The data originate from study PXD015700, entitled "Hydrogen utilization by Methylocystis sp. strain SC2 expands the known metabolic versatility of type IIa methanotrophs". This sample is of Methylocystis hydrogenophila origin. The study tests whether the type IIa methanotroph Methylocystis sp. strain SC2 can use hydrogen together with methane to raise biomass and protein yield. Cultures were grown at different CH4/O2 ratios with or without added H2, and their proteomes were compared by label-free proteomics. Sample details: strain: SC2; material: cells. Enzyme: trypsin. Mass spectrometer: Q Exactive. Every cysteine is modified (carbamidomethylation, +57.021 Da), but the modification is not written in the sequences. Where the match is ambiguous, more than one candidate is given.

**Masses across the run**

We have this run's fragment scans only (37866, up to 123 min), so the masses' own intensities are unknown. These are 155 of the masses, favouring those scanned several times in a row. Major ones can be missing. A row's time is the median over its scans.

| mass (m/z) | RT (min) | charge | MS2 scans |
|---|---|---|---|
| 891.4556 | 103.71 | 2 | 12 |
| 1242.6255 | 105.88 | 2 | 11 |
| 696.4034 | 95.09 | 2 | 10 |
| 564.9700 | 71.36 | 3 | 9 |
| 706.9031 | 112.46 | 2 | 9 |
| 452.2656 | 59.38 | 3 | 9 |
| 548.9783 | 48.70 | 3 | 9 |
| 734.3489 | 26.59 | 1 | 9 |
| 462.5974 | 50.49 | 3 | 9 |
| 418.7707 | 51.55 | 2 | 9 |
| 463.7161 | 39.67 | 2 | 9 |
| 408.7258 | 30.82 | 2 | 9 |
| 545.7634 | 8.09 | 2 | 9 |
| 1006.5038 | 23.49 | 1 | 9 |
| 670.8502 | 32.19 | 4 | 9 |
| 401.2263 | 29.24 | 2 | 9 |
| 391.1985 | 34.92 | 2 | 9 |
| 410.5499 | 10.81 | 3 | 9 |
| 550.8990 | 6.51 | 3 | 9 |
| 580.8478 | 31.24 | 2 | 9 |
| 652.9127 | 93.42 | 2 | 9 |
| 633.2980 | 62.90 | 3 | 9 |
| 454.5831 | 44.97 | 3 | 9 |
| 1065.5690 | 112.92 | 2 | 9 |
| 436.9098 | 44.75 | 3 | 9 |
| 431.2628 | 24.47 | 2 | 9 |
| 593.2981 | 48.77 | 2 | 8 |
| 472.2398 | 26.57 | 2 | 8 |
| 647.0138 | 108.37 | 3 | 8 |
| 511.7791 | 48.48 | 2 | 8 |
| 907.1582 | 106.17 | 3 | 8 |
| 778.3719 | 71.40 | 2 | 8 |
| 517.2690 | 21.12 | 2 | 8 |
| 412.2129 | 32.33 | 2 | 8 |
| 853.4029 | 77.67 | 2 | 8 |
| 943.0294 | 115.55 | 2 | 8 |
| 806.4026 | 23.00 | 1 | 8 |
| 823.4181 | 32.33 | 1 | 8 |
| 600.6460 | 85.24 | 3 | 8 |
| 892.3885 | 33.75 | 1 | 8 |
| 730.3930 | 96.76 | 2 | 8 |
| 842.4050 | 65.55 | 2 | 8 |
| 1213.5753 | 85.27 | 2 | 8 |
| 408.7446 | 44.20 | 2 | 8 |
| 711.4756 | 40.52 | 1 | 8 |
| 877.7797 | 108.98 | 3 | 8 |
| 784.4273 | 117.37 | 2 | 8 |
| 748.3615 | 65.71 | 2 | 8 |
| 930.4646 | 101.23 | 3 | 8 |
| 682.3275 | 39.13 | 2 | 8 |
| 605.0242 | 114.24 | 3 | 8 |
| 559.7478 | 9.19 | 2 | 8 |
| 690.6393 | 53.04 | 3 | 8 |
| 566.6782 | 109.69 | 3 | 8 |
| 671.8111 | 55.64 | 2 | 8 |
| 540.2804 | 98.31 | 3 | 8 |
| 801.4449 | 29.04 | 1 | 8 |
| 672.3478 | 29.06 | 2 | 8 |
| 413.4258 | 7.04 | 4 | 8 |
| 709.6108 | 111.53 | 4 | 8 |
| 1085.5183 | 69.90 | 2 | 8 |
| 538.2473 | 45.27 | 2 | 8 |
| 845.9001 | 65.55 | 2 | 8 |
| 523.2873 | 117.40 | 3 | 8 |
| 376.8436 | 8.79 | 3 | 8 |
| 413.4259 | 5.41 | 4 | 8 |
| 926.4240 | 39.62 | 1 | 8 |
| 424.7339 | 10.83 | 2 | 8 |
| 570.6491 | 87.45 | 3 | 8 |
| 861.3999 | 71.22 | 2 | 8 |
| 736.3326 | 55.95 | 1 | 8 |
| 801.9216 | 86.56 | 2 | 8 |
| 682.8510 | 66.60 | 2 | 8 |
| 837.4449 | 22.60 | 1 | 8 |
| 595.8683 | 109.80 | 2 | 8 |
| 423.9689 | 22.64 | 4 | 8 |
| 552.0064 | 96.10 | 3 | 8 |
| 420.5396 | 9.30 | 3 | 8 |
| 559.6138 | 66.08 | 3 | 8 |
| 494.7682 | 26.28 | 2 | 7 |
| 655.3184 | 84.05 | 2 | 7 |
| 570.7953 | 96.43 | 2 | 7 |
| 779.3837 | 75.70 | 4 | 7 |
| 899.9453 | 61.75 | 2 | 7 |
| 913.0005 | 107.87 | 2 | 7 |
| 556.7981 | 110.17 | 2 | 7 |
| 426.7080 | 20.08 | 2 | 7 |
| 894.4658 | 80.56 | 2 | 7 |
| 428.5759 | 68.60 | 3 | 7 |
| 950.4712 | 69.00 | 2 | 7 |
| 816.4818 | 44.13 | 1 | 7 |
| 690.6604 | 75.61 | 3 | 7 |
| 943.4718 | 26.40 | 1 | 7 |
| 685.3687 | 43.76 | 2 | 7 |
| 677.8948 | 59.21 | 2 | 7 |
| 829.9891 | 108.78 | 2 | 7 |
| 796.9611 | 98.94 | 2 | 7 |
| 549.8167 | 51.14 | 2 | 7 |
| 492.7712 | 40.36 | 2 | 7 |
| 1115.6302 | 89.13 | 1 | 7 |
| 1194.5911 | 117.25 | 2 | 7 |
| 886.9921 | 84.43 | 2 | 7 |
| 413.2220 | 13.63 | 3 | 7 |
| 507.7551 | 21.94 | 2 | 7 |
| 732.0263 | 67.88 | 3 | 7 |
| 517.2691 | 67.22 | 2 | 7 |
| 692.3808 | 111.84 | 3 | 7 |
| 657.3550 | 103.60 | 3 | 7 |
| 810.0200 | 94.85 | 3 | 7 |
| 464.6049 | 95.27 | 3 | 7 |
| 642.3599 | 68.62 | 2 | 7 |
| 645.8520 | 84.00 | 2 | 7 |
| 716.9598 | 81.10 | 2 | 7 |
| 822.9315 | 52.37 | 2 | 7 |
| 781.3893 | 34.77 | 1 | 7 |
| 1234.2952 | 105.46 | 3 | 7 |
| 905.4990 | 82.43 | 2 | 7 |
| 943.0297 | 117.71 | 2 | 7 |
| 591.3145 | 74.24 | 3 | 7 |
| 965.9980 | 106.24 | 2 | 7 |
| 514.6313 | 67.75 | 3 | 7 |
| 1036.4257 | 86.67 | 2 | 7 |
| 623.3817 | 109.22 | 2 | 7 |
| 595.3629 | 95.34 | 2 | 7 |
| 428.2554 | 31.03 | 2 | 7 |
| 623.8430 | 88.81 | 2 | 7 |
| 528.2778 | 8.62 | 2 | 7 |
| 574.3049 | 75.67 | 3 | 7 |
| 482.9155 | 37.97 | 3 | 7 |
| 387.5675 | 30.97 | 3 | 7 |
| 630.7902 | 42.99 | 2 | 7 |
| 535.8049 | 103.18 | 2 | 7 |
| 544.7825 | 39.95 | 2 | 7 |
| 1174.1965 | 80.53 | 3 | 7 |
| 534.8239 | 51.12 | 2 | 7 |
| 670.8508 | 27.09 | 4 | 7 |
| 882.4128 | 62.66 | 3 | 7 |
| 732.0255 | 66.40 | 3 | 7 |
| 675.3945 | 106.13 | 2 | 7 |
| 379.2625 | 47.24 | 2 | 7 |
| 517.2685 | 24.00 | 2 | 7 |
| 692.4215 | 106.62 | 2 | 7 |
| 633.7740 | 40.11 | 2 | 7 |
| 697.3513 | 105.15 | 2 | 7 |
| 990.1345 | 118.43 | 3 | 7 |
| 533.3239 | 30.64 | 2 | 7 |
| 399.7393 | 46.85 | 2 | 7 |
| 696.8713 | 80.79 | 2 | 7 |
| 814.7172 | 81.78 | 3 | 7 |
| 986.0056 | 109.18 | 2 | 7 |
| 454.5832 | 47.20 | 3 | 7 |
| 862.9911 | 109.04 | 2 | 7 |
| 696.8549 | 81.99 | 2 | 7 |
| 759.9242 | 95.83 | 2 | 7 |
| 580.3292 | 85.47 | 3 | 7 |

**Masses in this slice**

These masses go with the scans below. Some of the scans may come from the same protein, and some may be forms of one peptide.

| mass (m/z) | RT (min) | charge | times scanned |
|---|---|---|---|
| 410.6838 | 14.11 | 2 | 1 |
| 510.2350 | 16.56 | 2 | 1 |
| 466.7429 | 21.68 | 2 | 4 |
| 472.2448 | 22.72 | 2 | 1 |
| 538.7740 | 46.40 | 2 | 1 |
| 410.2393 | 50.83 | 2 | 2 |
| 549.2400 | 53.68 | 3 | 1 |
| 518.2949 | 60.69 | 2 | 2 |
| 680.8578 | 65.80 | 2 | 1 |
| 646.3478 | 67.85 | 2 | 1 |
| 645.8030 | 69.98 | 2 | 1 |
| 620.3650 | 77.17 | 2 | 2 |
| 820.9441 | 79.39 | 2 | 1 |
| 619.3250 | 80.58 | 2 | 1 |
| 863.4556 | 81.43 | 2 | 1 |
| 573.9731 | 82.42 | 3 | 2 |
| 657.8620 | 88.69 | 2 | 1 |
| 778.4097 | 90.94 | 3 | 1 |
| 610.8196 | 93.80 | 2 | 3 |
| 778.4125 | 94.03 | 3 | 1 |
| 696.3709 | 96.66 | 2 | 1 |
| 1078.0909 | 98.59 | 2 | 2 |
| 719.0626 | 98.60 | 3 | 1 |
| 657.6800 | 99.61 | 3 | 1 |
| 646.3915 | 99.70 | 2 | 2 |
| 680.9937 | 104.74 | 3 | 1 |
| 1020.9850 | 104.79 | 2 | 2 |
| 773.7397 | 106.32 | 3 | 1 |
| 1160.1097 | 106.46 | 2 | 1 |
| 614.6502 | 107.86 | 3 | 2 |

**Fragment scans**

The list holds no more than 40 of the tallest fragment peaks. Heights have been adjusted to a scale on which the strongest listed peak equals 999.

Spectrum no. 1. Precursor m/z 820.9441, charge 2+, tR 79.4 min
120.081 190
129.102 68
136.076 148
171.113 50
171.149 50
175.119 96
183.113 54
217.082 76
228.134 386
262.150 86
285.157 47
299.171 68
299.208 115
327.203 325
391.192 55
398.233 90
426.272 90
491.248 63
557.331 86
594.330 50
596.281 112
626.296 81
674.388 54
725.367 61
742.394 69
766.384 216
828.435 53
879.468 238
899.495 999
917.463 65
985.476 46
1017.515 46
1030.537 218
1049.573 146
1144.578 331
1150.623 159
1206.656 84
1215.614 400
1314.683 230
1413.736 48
Proposed peptide: GAVVVANMPGAGLIESR
Chance of being right: 0.99
Protein: a variant or close relative of Circularly permuted type 2 ATP-grasp protein (F7D13_13610, A0ABX6EMB2, Methylocystis rosea)
Labelled peaks: 175.119 y1; 262.150 y2; 391.192 y3; 674.388 y6; 899.495 y9; 1030.537 y10; 1144.578 y11; 1215.614 y12; 1314.683 y13; 1413.736 y14; 228.134 b3; 327.203 b4; 426.272 b5; 742.394 b8; 594.330 b7-NH3; 725.367 b8-NH3; 299.208 a4; 171.113 AV internal; 217.082 ES internal; 285.157 VAN internal; 299.171 GAGL internal

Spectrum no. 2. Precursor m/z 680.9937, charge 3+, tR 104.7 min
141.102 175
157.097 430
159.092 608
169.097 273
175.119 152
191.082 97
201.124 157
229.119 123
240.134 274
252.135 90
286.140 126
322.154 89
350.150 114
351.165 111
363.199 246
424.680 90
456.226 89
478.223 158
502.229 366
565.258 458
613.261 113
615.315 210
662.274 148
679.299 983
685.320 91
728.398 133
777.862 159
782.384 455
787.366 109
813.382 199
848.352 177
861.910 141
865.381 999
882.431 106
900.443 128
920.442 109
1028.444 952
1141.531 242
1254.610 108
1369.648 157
Proposed peptide: GVEPAAFDLLYWNSDSTR
Chance of being right: 0.99
Protein: Class I poly(R)-hydroxyalkanoic acid synthase (phaC, A0A3G8M0J8, Methylocystis rosea)
Labelled peaks: 175.119 y1; 363.199 y3; 478.223 y4; 565.258 y5; 679.299 y6; 865.381 y7; 1028.444 y8; 1141.531 y9; 1254.610 y10; 1369.648 y11; 685.320 y11^2; 157.097 b2; 286.140 b3; 787.366 b8; 900.443 b9; 662.274 y6-NH3; 848.352 y7-NH3; 424.680 y7-NH3^2; 882.431 b9-H2O; 141.102 PA-CO internal; 169.097 PA internal; 201.124 VE-CO internal; 229.119 VE internal; 240.134 PAA internal; 322.154 YW-CO internal; 350.150 YW internal; 502.229 PAAFD internal; 615.315 PAAFDL internal; 159.092 imm(W)

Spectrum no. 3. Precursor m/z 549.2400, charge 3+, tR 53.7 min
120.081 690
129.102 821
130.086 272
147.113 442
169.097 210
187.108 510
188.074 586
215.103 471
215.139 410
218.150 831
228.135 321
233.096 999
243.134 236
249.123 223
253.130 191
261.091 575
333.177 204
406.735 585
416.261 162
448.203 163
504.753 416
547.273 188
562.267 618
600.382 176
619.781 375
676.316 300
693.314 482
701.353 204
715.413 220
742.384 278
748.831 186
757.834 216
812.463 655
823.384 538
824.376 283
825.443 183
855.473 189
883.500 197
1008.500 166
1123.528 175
Proposed peptide: MEFDDGKFEVDDAK
Chance of being right: 0.99
Protein: PepSY domain-containing protein (F7D13_11900, A0ABX6ELN7, Methylocystis rosea)
Labelled peaks: 147.113 y1; 218.150 y2; 333.177 y3; 448.203 y4; 547.273 y5; 676.316 y6; 823.384 y7; 1008.500 y9; 504.753 y9^2; 1123.528 y10; 562.267 y10^2; 619.781 y11^2; 693.314 y12^2; 757.834 y13^2; 261.091 b2; 129.102 y1-H2O; 130.086 y1-NH3; 748.831 y13-H2O^2; 233.096 a2; 120.081 imm(F)
Probable co-eluting peptide: DVAPDALAVAR, 2+, precursor 549.30. Ions: 215.103 b2; 416.261 y4; 600.382 y6; 715.413 y7; 812.463 y8; 883.500 y9

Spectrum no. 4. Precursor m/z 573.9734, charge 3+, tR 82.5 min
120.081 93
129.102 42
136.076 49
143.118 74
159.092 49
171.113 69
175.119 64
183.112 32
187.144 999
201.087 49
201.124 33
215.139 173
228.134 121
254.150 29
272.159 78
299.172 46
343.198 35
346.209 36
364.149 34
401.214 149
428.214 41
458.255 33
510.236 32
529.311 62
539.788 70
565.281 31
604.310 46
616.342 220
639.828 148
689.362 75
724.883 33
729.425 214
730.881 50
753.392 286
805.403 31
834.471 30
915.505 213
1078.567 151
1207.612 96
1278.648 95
Proposed peptide: TLGAVAEYWLSKPER
Chance of being right: 0.99
Protein: Class I poly(R)-hydroxyalkanoic acid synthase (phaC, A0A3G8M0J8, Methylocystis rosea)
Labelled peaks: 175.119 y1; 401.214 y3; 529.311 y4; 616.342 y5; 729.425 y6; 915.505 y7; 458.255 y7^2; 1078.567 y8; 539.788 y8^2; 1207.612 y9; 604.310 y9^2; 1278.648 y10; 639.828 y10^2; 689.362 y11^2; 724.883 y12^2; 753.392 y13^2; 215.139 b2; 272.159 b3; 343.198 b4; 805.403 b8; 254.150 b3-H2O; 187.144 a2; 143.118 LG-CO internal; 171.113 LG internal; 183.112 LS-H2O internal; 201.087 AE internal; 201.124 LS internal; 228.134 GAV internal; 299.172 GAVA internal; 364.149 AEY internal; 136.076 imm(Y); 159.092 imm(W)

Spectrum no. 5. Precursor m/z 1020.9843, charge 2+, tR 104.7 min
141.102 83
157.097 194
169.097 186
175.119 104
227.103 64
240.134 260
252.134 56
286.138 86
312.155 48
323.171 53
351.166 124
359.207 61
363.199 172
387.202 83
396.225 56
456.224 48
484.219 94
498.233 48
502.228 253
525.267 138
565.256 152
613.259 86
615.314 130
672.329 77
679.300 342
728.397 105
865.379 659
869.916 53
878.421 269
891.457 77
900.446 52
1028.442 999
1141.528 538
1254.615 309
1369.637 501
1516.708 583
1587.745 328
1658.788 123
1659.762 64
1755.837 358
The same neutral mass as scan 2, in a different charge state and at about the same time. Shared peaks include scan 2's y3, y5, y6, y7, y8, y9, y10 and y11.
Proposed peptide: GVEPAAFDLLYWNSDSTR
Chance of being right: 0.99
Protein: Class I poly(R)-hydroxyalkanoic acid synthase (phaC, A0A3G8M0J8, Methylocystis rosea)
Labelled peaks: 175.119 y1; 363.199 y3; 565.256 y5; 679.300 y6; 865.379 y7; 1028.442 y8; 1141.528 y9; 1254.615 y10; 1369.637 y11; 1516.708 y12; 1587.745 y13; 1658.788 y14; 1755.837 y15; 878.421 y15^2; 157.097 b2; 286.138 b3; 525.267 b6; 672.329 b7; 900.446 b9; 141.102 PA-CO internal; 169.097 PA internal; 227.103 EP internal; 240.134 PAA internal; 387.202 PAAF internal; 502.228 PAAFD internal; 615.314 PAAFDL internal

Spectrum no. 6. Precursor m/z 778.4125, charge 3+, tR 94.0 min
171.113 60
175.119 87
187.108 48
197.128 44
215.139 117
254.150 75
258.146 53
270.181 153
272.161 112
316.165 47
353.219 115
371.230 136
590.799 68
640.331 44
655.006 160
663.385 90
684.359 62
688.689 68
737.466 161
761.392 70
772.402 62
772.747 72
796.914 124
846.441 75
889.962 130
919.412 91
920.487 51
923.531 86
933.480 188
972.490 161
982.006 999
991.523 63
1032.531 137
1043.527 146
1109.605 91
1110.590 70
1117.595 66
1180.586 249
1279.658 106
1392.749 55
Proposed peptide: none found

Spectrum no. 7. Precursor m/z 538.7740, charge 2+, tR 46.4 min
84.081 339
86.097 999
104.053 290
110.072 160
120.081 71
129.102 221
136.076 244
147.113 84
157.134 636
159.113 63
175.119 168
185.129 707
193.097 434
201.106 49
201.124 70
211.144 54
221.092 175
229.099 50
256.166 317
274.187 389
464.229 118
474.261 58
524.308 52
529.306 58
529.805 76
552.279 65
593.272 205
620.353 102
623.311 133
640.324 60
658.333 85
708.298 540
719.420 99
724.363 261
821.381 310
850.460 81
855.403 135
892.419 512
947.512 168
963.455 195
Proposed peptide: LAALDESMAR
Chance of being right: 0.99
Protein: Class I poly(R)-hydroxyalkanoic acid synthase (phaC, A0A3G8M0J8, Methylocystis rosea)
Labelled peaks: 175.119 y1; 464.229 y4; 593.272 y5; 708.298 y6; 821.381 y7; 892.419 y8; 963.455 y9; 185.129 b2; 256.166 b3; 157.134 a2; 86.097 imm(L/I); 104.053 imm(M)
Probable co-eluting peptide: GYMTAYDVR, 2+, precursor 538.25. Ions: 221.092 b2; 274.187 y2; 552.279 y4; 623.311 y5; 724.363 y6; 855.403 y7

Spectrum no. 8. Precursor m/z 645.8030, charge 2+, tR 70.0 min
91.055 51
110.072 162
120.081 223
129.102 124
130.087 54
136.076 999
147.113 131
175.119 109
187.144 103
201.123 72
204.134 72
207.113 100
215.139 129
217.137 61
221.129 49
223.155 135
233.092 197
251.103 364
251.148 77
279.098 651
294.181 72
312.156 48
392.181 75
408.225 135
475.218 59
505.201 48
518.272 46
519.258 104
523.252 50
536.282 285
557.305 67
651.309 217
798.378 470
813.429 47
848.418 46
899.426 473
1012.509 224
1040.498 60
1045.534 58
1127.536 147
Proposed peptide: YDLTFDQNFK
Chance of being right: 0.99
Protein: PepSY domain-containing protein (F7D13_11900, A0ABX6ELN7, Methylocystis rosea)
Labelled peaks: 147.113 y1; 294.181 y2; 408.225 y3; 536.282 y4; 651.309 y5; 798.378 y6; 899.426 y7; 1012.509 y8; 1127.536 y9; 279.098 b2; 392.181 b3; 129.102 y1-H2O; 130.087 y1-NH3; 518.272 y4-H2O; 519.258 y4-NH3; 475.218 b4-H2O; 251.103 a2; 187.144 LT-CO internal; 215.139 LT internal; 505.201 FDQN internal; 120.081 imm(F); 136.076 imm(Y)

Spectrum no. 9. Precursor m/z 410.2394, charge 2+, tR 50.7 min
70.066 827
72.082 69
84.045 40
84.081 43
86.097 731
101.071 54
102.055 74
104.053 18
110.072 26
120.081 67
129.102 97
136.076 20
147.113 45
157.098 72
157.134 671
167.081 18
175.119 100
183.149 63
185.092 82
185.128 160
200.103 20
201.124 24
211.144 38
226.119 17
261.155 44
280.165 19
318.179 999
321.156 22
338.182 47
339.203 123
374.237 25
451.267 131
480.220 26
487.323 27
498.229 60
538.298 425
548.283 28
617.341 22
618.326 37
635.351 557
Proposed peptide: ALPSLYR
Chance of being right: 0.99
Protein: Circularly permuted type 2 ATP-grasp protein (F7D13_13610, A0ABX6EMB2, Methylocystis rosea)
Labelled peaks: 175.119 y1; 338.182 y2; 451.267 y3; 538.298 y4; 635.351 y5; 318.179 y5^2; 185.128 b2; 321.156 y2-NH3; 617.341 y5-H2O; 618.326 y5-NH3; 157.134 a2; 157.098 PS-CO internal; 167.081 PS-H2O internal; 183.149 LP-CO internal; 185.092 PS internal; 201.124 SL internal; 211.144 LP internal; 70.066 imm(P); 86.097 imm(L/I); 136.076 imm(Y)

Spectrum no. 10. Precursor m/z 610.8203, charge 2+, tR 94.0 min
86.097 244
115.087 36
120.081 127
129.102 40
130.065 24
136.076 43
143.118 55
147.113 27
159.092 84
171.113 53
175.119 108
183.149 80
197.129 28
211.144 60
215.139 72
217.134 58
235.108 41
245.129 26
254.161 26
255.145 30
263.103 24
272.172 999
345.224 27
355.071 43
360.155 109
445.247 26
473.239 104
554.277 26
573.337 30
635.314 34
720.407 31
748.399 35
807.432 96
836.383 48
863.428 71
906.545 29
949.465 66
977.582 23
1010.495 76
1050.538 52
Proposed peptide: VAGWSFIDLGR
Chance of being right: 0.90
Protein: Circularly permuted type 2 ATP-grasp protein (F7D13_13610, A0ABX6EMB2, Methylocystis rosea)
Labelled peaks: 175.119 y1; 345.224 y3; 573.337 y5; 720.407 y6; 807.432 y7; 1050.538 y9; 171.113 b2; 143.118 a2; 86.097 imm(L/I); 120.081 imm(F); 159.092 imm(W)

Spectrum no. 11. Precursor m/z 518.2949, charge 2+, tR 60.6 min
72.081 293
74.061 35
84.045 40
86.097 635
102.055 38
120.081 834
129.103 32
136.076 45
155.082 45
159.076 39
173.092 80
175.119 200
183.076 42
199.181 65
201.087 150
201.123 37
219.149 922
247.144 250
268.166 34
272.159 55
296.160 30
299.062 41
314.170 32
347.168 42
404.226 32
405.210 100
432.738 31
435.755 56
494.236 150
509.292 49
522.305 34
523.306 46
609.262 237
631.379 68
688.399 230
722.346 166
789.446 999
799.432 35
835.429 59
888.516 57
Proposed peptide: FVTGLITER
Chance of being right: 0.99
Protein: Methylthioribose-1-phosphate isomerase (mtnA, A0A3G8M3E7, Methylocystis rosea)
Labelled peaks: 175.119 y1; 688.399 y6; 789.446 y7; 888.516 y8; 247.144 b2; 405.210 b4; 631.379 b6; 435.755 y8-H2O^2; 219.149 a2; 509.292 precursor-H2O^2; 159.076 TG internal; 201.123 VT internal; 272.159 TGL internal; 72.081 imm(V); 74.061 imm(T); 84.045 imm(E-H2O); 86.097 imm(L/I); 102.055 imm(E); 120.081 imm(F)

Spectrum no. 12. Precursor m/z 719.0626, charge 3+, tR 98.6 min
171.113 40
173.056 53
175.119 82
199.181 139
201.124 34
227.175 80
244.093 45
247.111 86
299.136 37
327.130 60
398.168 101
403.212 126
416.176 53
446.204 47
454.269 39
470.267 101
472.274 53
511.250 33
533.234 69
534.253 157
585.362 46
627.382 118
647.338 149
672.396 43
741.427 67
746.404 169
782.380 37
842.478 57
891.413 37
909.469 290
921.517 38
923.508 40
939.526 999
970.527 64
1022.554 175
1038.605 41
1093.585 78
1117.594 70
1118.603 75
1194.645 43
Proposed peptide: LISSAISPSNFVPTNPELLR
Chance of being right: 0.99
Protein: Class I poly(R)-hydroxyalkanoic acid synthase (phaC, A0A3G8M0J8, Methylocystis rosea)
Labelled peaks: 175.119 y1; 627.382 y5; 741.427 y6; 842.478 y7; 939.526 y8; 470.267 y8^2; 1038.605 y9; 227.175 b2; 472.274 b5; 585.362 b6; 672.396 b7; 970.527 b10; 1117.594 b11; 921.517 y8-H2O; 454.269 b5-H2O; 199.181 a2; 201.124 IS internal; 299.136 PSN internal; 446.204 PSNF internal; 1118.603 b11 13C
Probable co-eluting peptide: DGATALYVLMPMR, 2+, precursor 719.36. Ions: 173.056 b2; 244.093 b3; 403.212 y3; 416.176 b5; 534.253 y4; 647.338 y5; 746.404 y6; 909.469 y7; 1022.554 y8; 1093.585 y9; 1194.645 y10

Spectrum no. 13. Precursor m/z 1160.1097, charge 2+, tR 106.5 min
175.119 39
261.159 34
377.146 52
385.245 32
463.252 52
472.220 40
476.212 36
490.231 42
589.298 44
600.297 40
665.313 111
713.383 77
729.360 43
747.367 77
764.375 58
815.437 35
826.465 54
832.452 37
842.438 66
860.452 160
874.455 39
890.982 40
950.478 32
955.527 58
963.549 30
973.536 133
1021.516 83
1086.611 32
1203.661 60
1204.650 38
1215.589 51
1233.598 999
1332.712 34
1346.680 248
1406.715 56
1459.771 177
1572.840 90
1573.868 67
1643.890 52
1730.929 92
Proposed peptide: LFGGDVSALLIPDASVVSDQTSK
Chance of being right: 0.99
Protein: Efflux RND transporter periplasmic adaptor subunit (EHO51_05610, A0A3G8M5U4, Methylocystis rosea)
Labelled peaks: 463.252 y4; 665.313 y6; 764.375 y7; 950.478 y9; 1021.516 y10; 1233.598 y12; 1346.680 y13; 1459.771 y14; 1572.840 y15; 1643.890 y16; 1730.929 y17; 261.159 b2; 490.231 b5; 589.298 b6; 747.367 b8; 860.452 b9; 973.536 b10; 1086.611 b11; 1215.589 y12-H2O; 472.220 b5-H2O; 729.360 b8-H2O; 842.438 b9-H2O; 955.527 b10-H2O; 832.452 a9; 377.146 FGGD internal; 385.245 SALL internal

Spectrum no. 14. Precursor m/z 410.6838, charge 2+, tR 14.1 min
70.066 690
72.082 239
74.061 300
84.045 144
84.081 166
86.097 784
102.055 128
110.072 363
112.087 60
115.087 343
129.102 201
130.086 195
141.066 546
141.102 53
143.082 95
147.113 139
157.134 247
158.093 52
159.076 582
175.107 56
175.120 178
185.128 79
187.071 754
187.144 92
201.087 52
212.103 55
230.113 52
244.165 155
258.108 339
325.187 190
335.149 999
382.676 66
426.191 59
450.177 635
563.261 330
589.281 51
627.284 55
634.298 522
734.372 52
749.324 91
Proposed peptide: ADAIDCR
Chance of being right: 0.99
Protein: DUF3617 family protein (EHO51_14980, A0A3G8M9W3, Methylocystis rosea)
Labelled peaks: 175.120 y1; 335.149 y2; 450.177 y3; 563.261 y4; 634.298 y5; 749.324 y6; 187.071 b2; 258.108 b3; 158.093 y1-NH3; 159.076 a2; 230.113 a3; 157.134 AI-CO internal; 185.128 AI internal; 86.097 imm(L/I); 112.087 imm(R-NH3)

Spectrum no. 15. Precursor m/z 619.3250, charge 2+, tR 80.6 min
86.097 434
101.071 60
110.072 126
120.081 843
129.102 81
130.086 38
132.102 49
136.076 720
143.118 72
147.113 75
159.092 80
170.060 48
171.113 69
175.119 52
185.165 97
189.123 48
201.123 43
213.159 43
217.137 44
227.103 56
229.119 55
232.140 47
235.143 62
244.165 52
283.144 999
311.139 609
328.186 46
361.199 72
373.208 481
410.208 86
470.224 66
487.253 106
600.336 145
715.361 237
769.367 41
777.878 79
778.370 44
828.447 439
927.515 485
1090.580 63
Proposed peptide: FYVLDLNPEK
Chance of being right: 0.99
Protein: Class I poly(R)-hydroxyalkanoic acid synthase (phaC, A0A3G8M0J8, Methylocystis rosea)
Labelled peaks: 147.113 y1; 373.208 y3; 487.253 y4; 600.336 y5; 715.361 y6; 828.447 y7; 927.515 y8; 1090.580 y9; 311.139 b2; 410.208 b3; 129.102 y1-H2O; 130.086 y1-NH3; 470.224 y4-NH3; 283.144 a2; 185.165 VL-CO internal; 201.123 LD-CO internal; 213.159 VL internal; 227.103 PE internal; 229.119 LD internal; 328.186 VLD internal; 86.097 imm(L/I); 120.081 imm(F); 136.076 imm(Y)

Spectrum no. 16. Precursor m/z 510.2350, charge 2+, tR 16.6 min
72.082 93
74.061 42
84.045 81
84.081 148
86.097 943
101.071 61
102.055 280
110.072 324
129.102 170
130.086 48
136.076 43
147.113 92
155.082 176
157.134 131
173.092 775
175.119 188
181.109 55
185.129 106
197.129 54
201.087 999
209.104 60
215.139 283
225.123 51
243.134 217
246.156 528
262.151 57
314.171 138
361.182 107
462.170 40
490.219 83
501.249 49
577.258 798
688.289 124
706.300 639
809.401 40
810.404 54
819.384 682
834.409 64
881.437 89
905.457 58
Proposed peptide: AELESEDAR
Chance of being right: 0.99
Protein: Circularly permuted type 2 ATP-grasp protein (F7D13_13610, A0ABX6EMB2, Methylocystis rosea)
Labelled peaks: 175.119 y1; 246.156 y2; 361.182 y3; 577.258 y5; 706.300 y6; 819.384 y7; 201.087 b2; 314.171 b3; 688.289 y6-H2O; 173.092 a2; 215.139 EL-CO internal; 225.123 EL-H2O internal; 243.134 EL internal; 84.045 imm(E-H2O); 86.097 imm(L/I); 102.055 imm(E)

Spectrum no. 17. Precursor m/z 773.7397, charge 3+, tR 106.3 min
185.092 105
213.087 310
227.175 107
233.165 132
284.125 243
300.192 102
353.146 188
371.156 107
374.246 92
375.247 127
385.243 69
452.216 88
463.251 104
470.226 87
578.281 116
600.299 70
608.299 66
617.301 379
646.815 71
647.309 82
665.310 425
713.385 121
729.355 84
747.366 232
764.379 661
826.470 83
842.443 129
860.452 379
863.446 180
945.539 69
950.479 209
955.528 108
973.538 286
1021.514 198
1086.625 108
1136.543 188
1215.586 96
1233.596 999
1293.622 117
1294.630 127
Same neutral mass as scan 13, in a different charge state and at about the same time. Recurring here: scan 13's b10, b11, y4, y6, y7, y9, y10 and y12.
Proposed peptide: LFGGDVSALLIPDASVVSDQTSK
Chance of being right: 0.99
Protein: Efflux RND transporter periplasmic adaptor subunit (EHO51_05610, A0A3G8M5U4, Methylocystis rosea)
Labelled peaks: 463.251 y4; 578.281 y5; 665.310 y6; 764.379 y7; 863.446 y8; 950.479 y9; 1021.514 y10; 1136.543 y11; 1233.596 y12; 617.301 y12^2; 747.366 b8; 860.452 b9; 973.538 b10; 1086.625 b11; 1215.586 y12-H2O; 608.299 y12-H2O^2; 729.355 b8-H2O; 842.443 b9-H2O; 955.528 b10-H2O; 233.165 a2; 945.539 a10; 185.092 PD-CO internal; 213.087 PD internal; 227.175 LL internal; 284.125 PDA internal; 371.156 PDAS internal; 385.243 SALL internal; 470.226 PDASV internal

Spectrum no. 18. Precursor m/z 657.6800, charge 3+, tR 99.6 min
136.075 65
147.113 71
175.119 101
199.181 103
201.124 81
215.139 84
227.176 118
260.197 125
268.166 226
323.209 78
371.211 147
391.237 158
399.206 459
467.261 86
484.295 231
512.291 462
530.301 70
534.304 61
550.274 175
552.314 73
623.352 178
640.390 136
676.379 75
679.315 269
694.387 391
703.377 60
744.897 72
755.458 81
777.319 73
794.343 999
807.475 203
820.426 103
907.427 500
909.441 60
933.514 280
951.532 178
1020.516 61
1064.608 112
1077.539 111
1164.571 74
Proposed peptide: SLHTLAALSGLIDENFNR
Chance of being right: 0.99
Protein: Circularly permuted type 2 ATP-grasp protein (F7D13_13610, A0ABX6EMB2, Methylocystis rosea)
Labelled peaks: 175.119 y1; 550.274 y4; 679.315 y5; 794.343 y6; 907.427 y7; 1020.516 y8; 1077.539 y9; 1164.571 y10; 201.124 b2; 552.314 b5; 623.352 b6; 694.387 b7; 807.475 b8; 951.532 b10; 1064.608 b11; 777.319 y6-NH3; 534.304 b5-H2O; 676.379 b7-H2O; 933.514 b10-H2O; 467.261 b10-H2O^2; 199.181 LI-CO internal; 215.139 TL internal; 227.176 LI internal

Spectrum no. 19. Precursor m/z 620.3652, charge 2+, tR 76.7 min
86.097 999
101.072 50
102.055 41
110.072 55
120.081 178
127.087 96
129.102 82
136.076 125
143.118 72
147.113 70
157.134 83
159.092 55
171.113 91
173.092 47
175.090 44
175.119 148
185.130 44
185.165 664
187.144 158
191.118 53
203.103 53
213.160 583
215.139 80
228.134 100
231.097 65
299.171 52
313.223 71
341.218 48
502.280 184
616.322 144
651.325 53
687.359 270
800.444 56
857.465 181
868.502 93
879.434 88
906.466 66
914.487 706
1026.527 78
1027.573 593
Proposed peptide: IVIGGLANPMVR
Chance of being right: 0.99
Protein: Efflux RND transporter periplasmic adaptor subunit (EHO51_05610, A0A3G8M5U4, Methylocystis rosea)
Labelled peaks: 175.119 y1; 502.280 y4; 616.322 y5; 687.359 y6; 800.444 y7; 857.465 y8; 914.487 y9; 1027.573 y10; 213.160 b2; 185.165 a2; 143.118 IG-CO internal; 157.134 LA-CO internal; 171.113 IG internal; 185.130 LA internal; 228.134 IGG internal; 299.171 LAN internal; 341.218 IGGL internal; 86.097 imm(L/I)

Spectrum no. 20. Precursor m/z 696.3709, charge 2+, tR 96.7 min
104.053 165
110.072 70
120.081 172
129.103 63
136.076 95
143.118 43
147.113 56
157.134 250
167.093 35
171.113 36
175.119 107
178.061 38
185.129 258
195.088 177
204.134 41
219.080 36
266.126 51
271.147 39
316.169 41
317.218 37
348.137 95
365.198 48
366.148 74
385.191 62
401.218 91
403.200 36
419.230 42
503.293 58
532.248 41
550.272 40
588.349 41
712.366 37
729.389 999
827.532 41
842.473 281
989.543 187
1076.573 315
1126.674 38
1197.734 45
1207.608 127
Proposed peptide: ALMSFLPELSQR
Chance of being right: 0.99
Protein: Circularly permuted type 2 ATP-grasp protein (F7D13_13610, A0ABX6EMB2, Methylocystis rosea)
Labelled peaks: 175.119 y1; 503.293 y4; 729.389 y6; 365.198 y6^2; 842.473 y7; 989.543 y8; 1076.573 y9; 1207.608 y10; 185.129 b2; 316.169 b3; 403.200 b4; 550.272 b5; 712.366 y6-NH3; 385.191 b4-H2O; 157.134 a2; 219.080 MS internal; 348.137 MSF-H2O internal; 366.148 MSF internal; 104.053 imm(M); 120.081 imm(F)

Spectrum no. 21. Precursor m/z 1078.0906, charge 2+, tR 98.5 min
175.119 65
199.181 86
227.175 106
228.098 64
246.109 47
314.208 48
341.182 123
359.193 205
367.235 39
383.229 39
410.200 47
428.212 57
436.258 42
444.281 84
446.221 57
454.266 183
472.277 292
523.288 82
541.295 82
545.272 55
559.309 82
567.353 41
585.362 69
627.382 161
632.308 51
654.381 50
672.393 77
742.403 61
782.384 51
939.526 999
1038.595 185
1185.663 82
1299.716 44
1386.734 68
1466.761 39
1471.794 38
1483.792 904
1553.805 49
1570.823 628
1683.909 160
Same neutral mass as scan 12, in a different charge state and at about the same time. Recurring here: scan 12's b2, b5, b6, b7, y1, y5, y8 and y9.
Proposed peptide: LISSAISPSNFVPTNPELLR
Chance of being right: 0.99
Protein: Class I poly(R)-hydroxyalkanoic acid synthase (phaC, A0A3G8M0J8, Methylocystis rosea)
Labelled peaks: 175.119 y1; 627.382 y5; 939.526 y8; 1038.595 y9; 1185.663 y10; 1299.716 y11; 1386.734 y12; 1483.792 y13; 742.403 y13^2; 1570.823 y14; 1683.909 y15; 227.175 b2; 314.208 b3; 472.277 b5; 585.362 b6; 672.393 b7; 1466.761 y13-NH3; 1553.805 y14-NH3; 383.229 b4-H2O; 454.266 b5-H2O; 567.353 b6-H2O; 654.381 b7-H2O; 199.181 a2; 444.281 a5; 228.098 SSA-H2O internal; 246.109 SSA internal; 359.193 ISSA internal; 410.200 PTNP internal; 545.272 PSNFV internal

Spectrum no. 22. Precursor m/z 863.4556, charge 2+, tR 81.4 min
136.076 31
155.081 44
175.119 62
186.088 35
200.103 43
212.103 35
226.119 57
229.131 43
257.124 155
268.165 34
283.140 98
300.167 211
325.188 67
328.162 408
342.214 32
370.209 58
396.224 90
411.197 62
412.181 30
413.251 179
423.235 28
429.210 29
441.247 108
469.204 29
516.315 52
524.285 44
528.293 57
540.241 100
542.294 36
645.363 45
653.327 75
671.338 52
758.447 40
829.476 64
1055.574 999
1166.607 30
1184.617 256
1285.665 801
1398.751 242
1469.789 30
Proposed peptide: AGAGAITEPEALEIVER
Chance of being right: 0.99
Protein: Circularly permuted type 2 ATP-grasp protein (F7D13_13610, A0ABX6EMB2, Methylocystis rosea)
Labelled peaks: 175.119 y1; 516.315 y4; 645.363 y5; 758.447 y6; 829.476 y7; 1055.574 y9; 528.293 y9^2; 1184.617 y10; 1285.665 y11; 1398.751 y12; 1469.789 y13; 200.103 b3; 257.124 b4; 328.162 b5; 441.247 b6; 542.294 b7; 671.338 b8; 1166.607 y10-H2O; 423.235 b6-H2O; 524.285 b7-H2O; 653.327 b8-H2O; 229.131 a4; 300.167 a5; 413.251 a6; 186.088 GAG internal

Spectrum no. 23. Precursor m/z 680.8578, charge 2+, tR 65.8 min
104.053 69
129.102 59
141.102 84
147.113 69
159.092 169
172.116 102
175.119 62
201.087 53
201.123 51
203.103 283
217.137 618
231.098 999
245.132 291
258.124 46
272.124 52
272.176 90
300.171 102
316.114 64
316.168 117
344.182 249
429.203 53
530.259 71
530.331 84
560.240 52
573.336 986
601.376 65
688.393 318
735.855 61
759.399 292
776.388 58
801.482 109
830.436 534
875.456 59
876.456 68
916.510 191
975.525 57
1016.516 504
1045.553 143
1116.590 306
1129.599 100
Proposed peptide: MLAEDISAGGGVLK
Chance of being right: 0.99
Protein: Class I poly(R)-hydroxyalkanoic acid synthase (phaC, A0A3G8M0J8, Methylocystis rosea)
Labelled peaks: 147.113 y1; 530.331 y6; 688.393 y8; 801.482 y9; 916.510 y10; 1045.553 y11; 1116.590 y12; 245.132 b2; 316.168 b3; 560.240 b5; 129.102 y1-H2O; 217.137 a2; 316.114 AED internal; 104.053 imm(M)

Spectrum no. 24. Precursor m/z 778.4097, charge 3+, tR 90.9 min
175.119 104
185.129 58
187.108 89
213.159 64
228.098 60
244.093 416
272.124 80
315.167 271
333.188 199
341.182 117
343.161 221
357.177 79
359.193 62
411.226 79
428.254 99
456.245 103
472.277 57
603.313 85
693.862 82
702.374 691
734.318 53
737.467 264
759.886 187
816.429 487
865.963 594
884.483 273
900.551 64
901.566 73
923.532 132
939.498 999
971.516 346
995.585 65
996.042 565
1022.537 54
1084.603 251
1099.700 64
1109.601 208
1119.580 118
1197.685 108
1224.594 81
Proposed peptide: AGDVLFVIDQRPYQIAVDSAR
Chance of being right: 0.99
Protein: Efflux RND transporter periplasmic adaptor subunit (EHO51_05610, A0A3G8M5U4, Methylocystis rosea)
Labelled peaks: 175.119 y1; 333.188 y3; 1119.580 y10; 759.886 y13^2; 816.429 y14^2; 865.963 y15^2; 939.498 y16^2; 996.042 y17^2; 244.093 b3; 343.161 b4; 456.245 b5; 603.313 b6; 693.862 y12-NH3^2; 315.167 a4; 428.254 a5; 185.129 IA internal; 213.159 VL internal; 272.124 GDV internal; 357.177 IDQ internal
Probable co-eluting peptide: SASLLLSPELVEAAR, 2+, precursor 778.44. Ions: 359.193 b4; 472.277 b5; 884.483 y8; 971.516 y9; 1084.603 y10; 1197.685 y11

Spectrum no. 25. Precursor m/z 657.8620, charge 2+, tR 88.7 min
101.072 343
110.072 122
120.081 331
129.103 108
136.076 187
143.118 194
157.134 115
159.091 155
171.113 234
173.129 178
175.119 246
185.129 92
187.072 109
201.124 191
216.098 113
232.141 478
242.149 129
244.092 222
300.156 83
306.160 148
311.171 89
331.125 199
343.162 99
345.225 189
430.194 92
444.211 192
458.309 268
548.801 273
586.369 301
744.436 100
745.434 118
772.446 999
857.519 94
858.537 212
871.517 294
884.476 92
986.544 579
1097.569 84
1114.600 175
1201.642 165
Proposed peptide: LSQDVWQLIGR
Chance of being right: 0.99
Protein: Circularly permuted type 2 ATP-grasp protein (F7D13_13610, A0ABX6EMB2, Methylocystis rosea)
Labelled peaks: 175.119 y1; 232.141 y2; 345.225 y3; 458.309 y4; 586.369 y5; 772.446 y6; 871.517 y7; 986.544 y8; 1114.600 y9; 1201.642 y10; 201.124 b2; 444.211 b4; 1097.569 y9-NH3; 548.801 y9-H2O^2; 311.171 b3-H2O; 173.129 a2; 143.118 IG-CO internal; 171.113 IG internal; 216.098 SQ internal; 242.149 QL internal; 244.092 QD internal; 331.125 SQD internal; 343.162 QDV internal; 430.194 SQDV internal; 101.072 imm(Q); 159.091 imm(W)

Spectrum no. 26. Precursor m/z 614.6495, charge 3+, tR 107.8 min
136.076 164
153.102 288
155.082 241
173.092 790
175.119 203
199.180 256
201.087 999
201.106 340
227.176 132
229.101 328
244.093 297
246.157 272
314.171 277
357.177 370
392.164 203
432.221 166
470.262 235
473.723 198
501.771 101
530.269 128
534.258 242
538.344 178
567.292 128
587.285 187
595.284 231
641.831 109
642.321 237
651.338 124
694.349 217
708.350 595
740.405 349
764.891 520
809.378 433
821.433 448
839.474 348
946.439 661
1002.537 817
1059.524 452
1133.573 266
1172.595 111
Proposed peptide: AELLDQILHDVYGEAR
Chance of being right: 0.99
Protein: Circularly permuted type 2 ATP-grasp protein (F7D13_13610, A0ABX6EMB2, Methylocystis rosea)
Labelled peaks: 175.119 y1; 246.157 y2; 432.221 y4; 595.284 y5; 694.349 y6; 809.378 y7; 946.439 y8; 473.723 y8^2; 1059.524 y9; 530.269 y9^2; 708.350 y12^2; 764.891 y13^2; 821.433 y14^2; 201.087 b2; 314.171 b3; 641.831 y11-H2O^2; 642.321 y11-NH3^2; 173.092 a2; 199.180 LL-CO internal; 227.176 LL internal; 244.093 DQ internal; 357.177 LDQ internal; 470.262 LLDQ internal; 136.076 imm(Y)

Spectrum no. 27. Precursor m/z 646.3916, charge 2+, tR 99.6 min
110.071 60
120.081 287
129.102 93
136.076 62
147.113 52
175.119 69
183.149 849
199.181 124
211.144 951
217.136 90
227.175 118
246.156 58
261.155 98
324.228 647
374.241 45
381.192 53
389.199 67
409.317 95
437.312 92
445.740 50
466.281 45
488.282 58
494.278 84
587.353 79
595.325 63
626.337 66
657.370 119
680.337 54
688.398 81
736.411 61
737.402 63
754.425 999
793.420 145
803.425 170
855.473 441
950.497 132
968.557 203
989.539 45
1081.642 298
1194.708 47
Proposed peptide: PLLITPPWINK
Chance of being right: 0.99
Protein: Class I poly(R)-hydroxyalkanoic acid synthase (phaC, A0A3G8M0J8, Methylocystis rosea)
Labelled peaks: 147.113 y1; 261.155 y2; 374.241 y3; 657.370 y5; 754.425 y6; 855.473 y7; 968.557 y8; 1081.642 y9; 211.144 b2; 324.228 b3; 437.312 b4; 129.102 y1-H2O; 737.402 y6-NH3; 183.149 a2; 409.317 a4; 199.181 LL-CO internal; 227.175 LL internal; 381.192 PPW internal; 494.278 PPWI internal

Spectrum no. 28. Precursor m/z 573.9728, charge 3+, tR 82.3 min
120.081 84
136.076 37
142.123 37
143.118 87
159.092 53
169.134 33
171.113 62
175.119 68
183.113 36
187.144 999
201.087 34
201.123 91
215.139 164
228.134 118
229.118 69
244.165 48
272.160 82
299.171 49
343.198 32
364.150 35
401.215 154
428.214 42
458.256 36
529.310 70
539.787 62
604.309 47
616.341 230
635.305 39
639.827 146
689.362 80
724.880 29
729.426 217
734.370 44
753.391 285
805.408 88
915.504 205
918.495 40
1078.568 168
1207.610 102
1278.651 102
Same precursor as scan 4 and at about the same time. Recurring here: that scan's y8^2, y9, y9^2, y10, y10^2, y11^2, y12^2 and y13^2.
Proposed peptide: TLGAVAEYWLSKPER
Chance of being right: 0.99
Protein: Class I poly(R)-hydroxyalkanoic acid synthase (phaC, A0A3G8M0J8, Methylocystis rosea)
Labelled peaks: 175.119 y1; 401.215 y3; 529.310 y4; 616.341 y5; 729.426 y6; 915.504 y7; 458.256 y7^2; 1078.568 y8; 539.787 y8^2; 1207.610 y9; 604.309 y9^2; 1278.651 y10; 639.827 y10^2; 689.362 y11^2; 724.880 y12^2; 753.391 y13^2; 215.139 b2; 272.160 b3; 343.198 b4; 805.408 b8; 187.144 a2; 244.165 a3; 143.118 LG-CO internal; 171.113 LG internal; 183.113 LS-H2O internal; 201.087 AE internal; 201.123 LS internal; 228.134 GAV internal; 299.171 GAVA internal; 364.150 AEY internal; 136.076 imm(Y); 159.092 imm(W)

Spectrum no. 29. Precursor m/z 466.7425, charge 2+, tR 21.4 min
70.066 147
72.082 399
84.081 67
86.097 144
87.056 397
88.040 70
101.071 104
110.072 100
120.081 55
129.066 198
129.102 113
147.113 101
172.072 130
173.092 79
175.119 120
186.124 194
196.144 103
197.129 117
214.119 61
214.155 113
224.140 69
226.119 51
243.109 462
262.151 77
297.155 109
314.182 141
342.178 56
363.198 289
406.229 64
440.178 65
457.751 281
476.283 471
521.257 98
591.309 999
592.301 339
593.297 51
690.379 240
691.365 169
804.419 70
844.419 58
Proposed peptide: AGNVDITSR
Chance of being right: 0.99
Protein: DUF3617 family protein (EHO51_14980, A0A3G8M9W3, Methylocystis rosea)
Labelled peaks: 175.119 y1; 262.151 y2; 363.198 y3; 476.283 y4; 591.309 y5; 690.379 y6; 804.419 y7; 129.066 b2; 243.109 b3; 342.178 b4; 844.419 y8-NH3; 440.178 b5-NH3; 101.071 a2; 314.182 a4; 172.072 GN internal; 186.124 NV-CO internal; 214.119 NV internal; 72.082 imm(V); 86.097 imm(L/I); 87.056 imm(N); 88.040 imm(D)

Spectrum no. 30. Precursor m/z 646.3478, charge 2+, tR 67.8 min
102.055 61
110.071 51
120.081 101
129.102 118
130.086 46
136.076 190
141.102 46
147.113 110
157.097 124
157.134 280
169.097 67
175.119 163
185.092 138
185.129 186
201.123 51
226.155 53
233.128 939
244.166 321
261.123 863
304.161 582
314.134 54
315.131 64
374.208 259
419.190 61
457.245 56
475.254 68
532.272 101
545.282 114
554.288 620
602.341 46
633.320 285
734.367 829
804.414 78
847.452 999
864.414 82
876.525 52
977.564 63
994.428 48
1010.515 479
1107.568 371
Proposed peptide: SPETGLSIYVPK via the M+1 peak
Chance of being right: 0.70
Close rivals: something else (0.30)
Protein: Nitrogen fixation protein NifT (nifT, A0A3G8MAQ7, Methylocystis rosea), if the peptide is right
Labelled peaks: 147.113 y1; 244.166 y2; 876.525 y8; 977.564 y9; 602.341 y11^2; 185.092 b2; 314.134 b3; 129.102 y1-H2O; 130.086 y1-NH3; 226.155 y2-H2O; 157.097 a2; 102.055 imm(E); 136.076 imm(Y)

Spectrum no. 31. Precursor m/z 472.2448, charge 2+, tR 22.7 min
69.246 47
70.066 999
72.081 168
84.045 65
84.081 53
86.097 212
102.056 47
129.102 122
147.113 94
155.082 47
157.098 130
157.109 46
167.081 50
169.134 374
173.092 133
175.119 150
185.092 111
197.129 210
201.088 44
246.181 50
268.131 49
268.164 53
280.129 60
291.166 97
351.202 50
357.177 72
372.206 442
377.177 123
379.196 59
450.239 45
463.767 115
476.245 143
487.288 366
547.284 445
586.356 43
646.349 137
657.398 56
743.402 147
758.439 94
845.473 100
Proposed peptide: EAPVAVSDR
Chance of being right: 0.98
Protein: Efflux RND transporter periplasmic adaptor subunit (EHO51_05610, A0A3G8M5U4, Methylocystis rosea)
Labelled peaks: 175.119 y1; 377.177 y3; 476.245 y4; 547.284 y5; 646.349 y6; 743.402 y7; 372.206 y7^2; 201.088 b2; 157.109 y1-H2O; 280.129 b3-H2O; 379.196 b4-H2O; 450.239 b5-H2O; 102.056 a1; 173.092 a2; 169.134 PV-CO internal; 197.129 PV internal; 268.164 APV internal; 70.066 imm(P); 72.081 imm(V); 84.045 imm(E-H2O)

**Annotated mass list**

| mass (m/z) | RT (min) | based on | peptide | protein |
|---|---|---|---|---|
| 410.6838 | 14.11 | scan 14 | ADAIDCR | DUF3617 family protein (A0A3G8M9W3) |
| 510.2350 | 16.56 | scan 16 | AELESEDAR | Circularly permuted type 2 ATP-grasp protein (A0ABX6EMB2) |
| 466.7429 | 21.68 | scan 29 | AGNVDITSR | DUF3617 family protein (A0A3G8M9W3) |
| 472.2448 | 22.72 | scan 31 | EAPVAVSDR | Efflux RND transporter periplasmic adaptor subunit (A0A3G8M5U4) |
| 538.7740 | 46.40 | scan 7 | LAALDESMAR | phaC |
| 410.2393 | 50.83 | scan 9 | ALPSLYR | Circularly permuted type 2 ATP-grasp protein (A0ABX6EMB2) |
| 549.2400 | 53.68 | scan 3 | MEFDDGKFEVDDAK | PepSY domain-containing protein (A0ABX6ELN7) |
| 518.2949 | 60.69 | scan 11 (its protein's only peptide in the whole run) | FVTGLITER | mtnA (rests on one peptide) |
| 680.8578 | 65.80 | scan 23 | MLAEDISAGGGVLK | phaC |
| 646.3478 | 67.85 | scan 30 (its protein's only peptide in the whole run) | SPETGLSIYVPK via the M+1 peak (uncertain) | nifT, if the peptide is right (rests on one peptide) |
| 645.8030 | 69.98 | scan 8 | YDLTFDQNFK | PepSY domain-containing protein (A0ABX6ELN7) |
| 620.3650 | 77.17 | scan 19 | IVIGGLANPMVR | Efflux RND transporter periplasmic adaptor subunit (A0A3G8M5U4) |
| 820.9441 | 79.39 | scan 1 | GAVVVANMPGAGLIESR | a variant or close relative of Circularly permuted type 2 ATP-grasp protein (A0ABX6EMB2) |
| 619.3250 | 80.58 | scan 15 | FYVLDLNPEK | phaC |
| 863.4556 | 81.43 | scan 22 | AGAGAITEPEALEIVER | Circularly permuted type 2 ATP-grasp protein (A0ABX6EMB2) |
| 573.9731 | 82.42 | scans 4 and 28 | TLGAVAEYWLSKPER | phaC |
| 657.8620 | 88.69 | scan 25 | LSQDVWQLIGR | Circularly permuted type 2 ATP-grasp protein (A0ABX6EMB2) |
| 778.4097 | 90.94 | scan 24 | AGDVLFVIDQRPYQIAVDSAR | Efflux RND transporter periplasmic adaptor subunit (A0A3G8M5U4) |
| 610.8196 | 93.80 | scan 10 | VAGWSFIDLGR | Circularly permuted type 2 ATP-grasp protein (A0ABX6EMB2) |
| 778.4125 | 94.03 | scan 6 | unknown | - |
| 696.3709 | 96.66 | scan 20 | ALMSFLPELSQR | Circularly permuted type 2 ATP-grasp protein (A0ABX6EMB2) |
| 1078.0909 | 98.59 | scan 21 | LISSAISPSNFVPTNPELLR | phaC |
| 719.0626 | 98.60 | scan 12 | LISSAISPSNFVPTNPELLR | phaC |
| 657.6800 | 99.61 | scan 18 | SLHTLAALSGLIDENFNR | Circularly permuted type 2 ATP-grasp protein (A0ABX6EMB2) |
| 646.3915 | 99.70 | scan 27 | PLLITPPWINK | phaC |
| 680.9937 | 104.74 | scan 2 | GVEPAAFDLLYWNSDSTR | phaC |
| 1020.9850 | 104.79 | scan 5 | GVEPAAFDLLYWNSDSTR | phaC |
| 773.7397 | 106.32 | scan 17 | LFGGDVSALLIPDASVVSDQTSK | Efflux RND transporter periplasmic adaptor subunit (A0A3G8M5U4) |
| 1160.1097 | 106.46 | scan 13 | LFGGDVSALLIPDASVVSDQTSK | Efflux RND transporter periplasmic adaptor subunit (A0A3G8M5U4) |
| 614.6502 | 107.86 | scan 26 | AELLDQILHDVYGEAR | Circularly permuted type 2 ATP-grasp protein (A0ABX6EMB2) |

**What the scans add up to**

- Scans 1, 9, 10, 16, 18, 20, 22, 25 and 26: 9 peptides of Circularly permuted type 2 ATP-grasp protein (F7D13_13610, A0ABX6EMB2, Methylocystis rosea) or of its close relatives.
- Scans 2, 4, 5, 7, 12, 15, 21, 23, 27 and 28: 7 peptides of Class I poly(R)-hydroxyalkanoic acid synthase (phaC, A0A3G8M0J8, Methylocystis rosea). These scans cover residues 134-148, 238-257, 273-286, 331-351, 459-468 and 501-518 of its 674 residues.
- Scans 3 and 8: 2 peptides of PepSY domain-containing protein (F7D13_11900, A0ABX6ELN7, Methylocystis rosea). These scans cover residues 49-62 and 69-78 of its 112 residues.
- Scans 13, 17, 19, 24 and 31: 4 peptides of Efflux RND transporter periplasmic adaptor subunit (EHO51_05610, A0A3G8M5U4, Methylocystis rosea). These scans cover residues 95-115, 305-327, 365-376 and 390-398 of its 398 residues.
- Scans 14 and 29: 2 peptides of DUF3617 family protein (EHO51_14980, A0A3G8M9W3, Methylocystis rosea). These scans cover residues 74-89 of its 158 residues.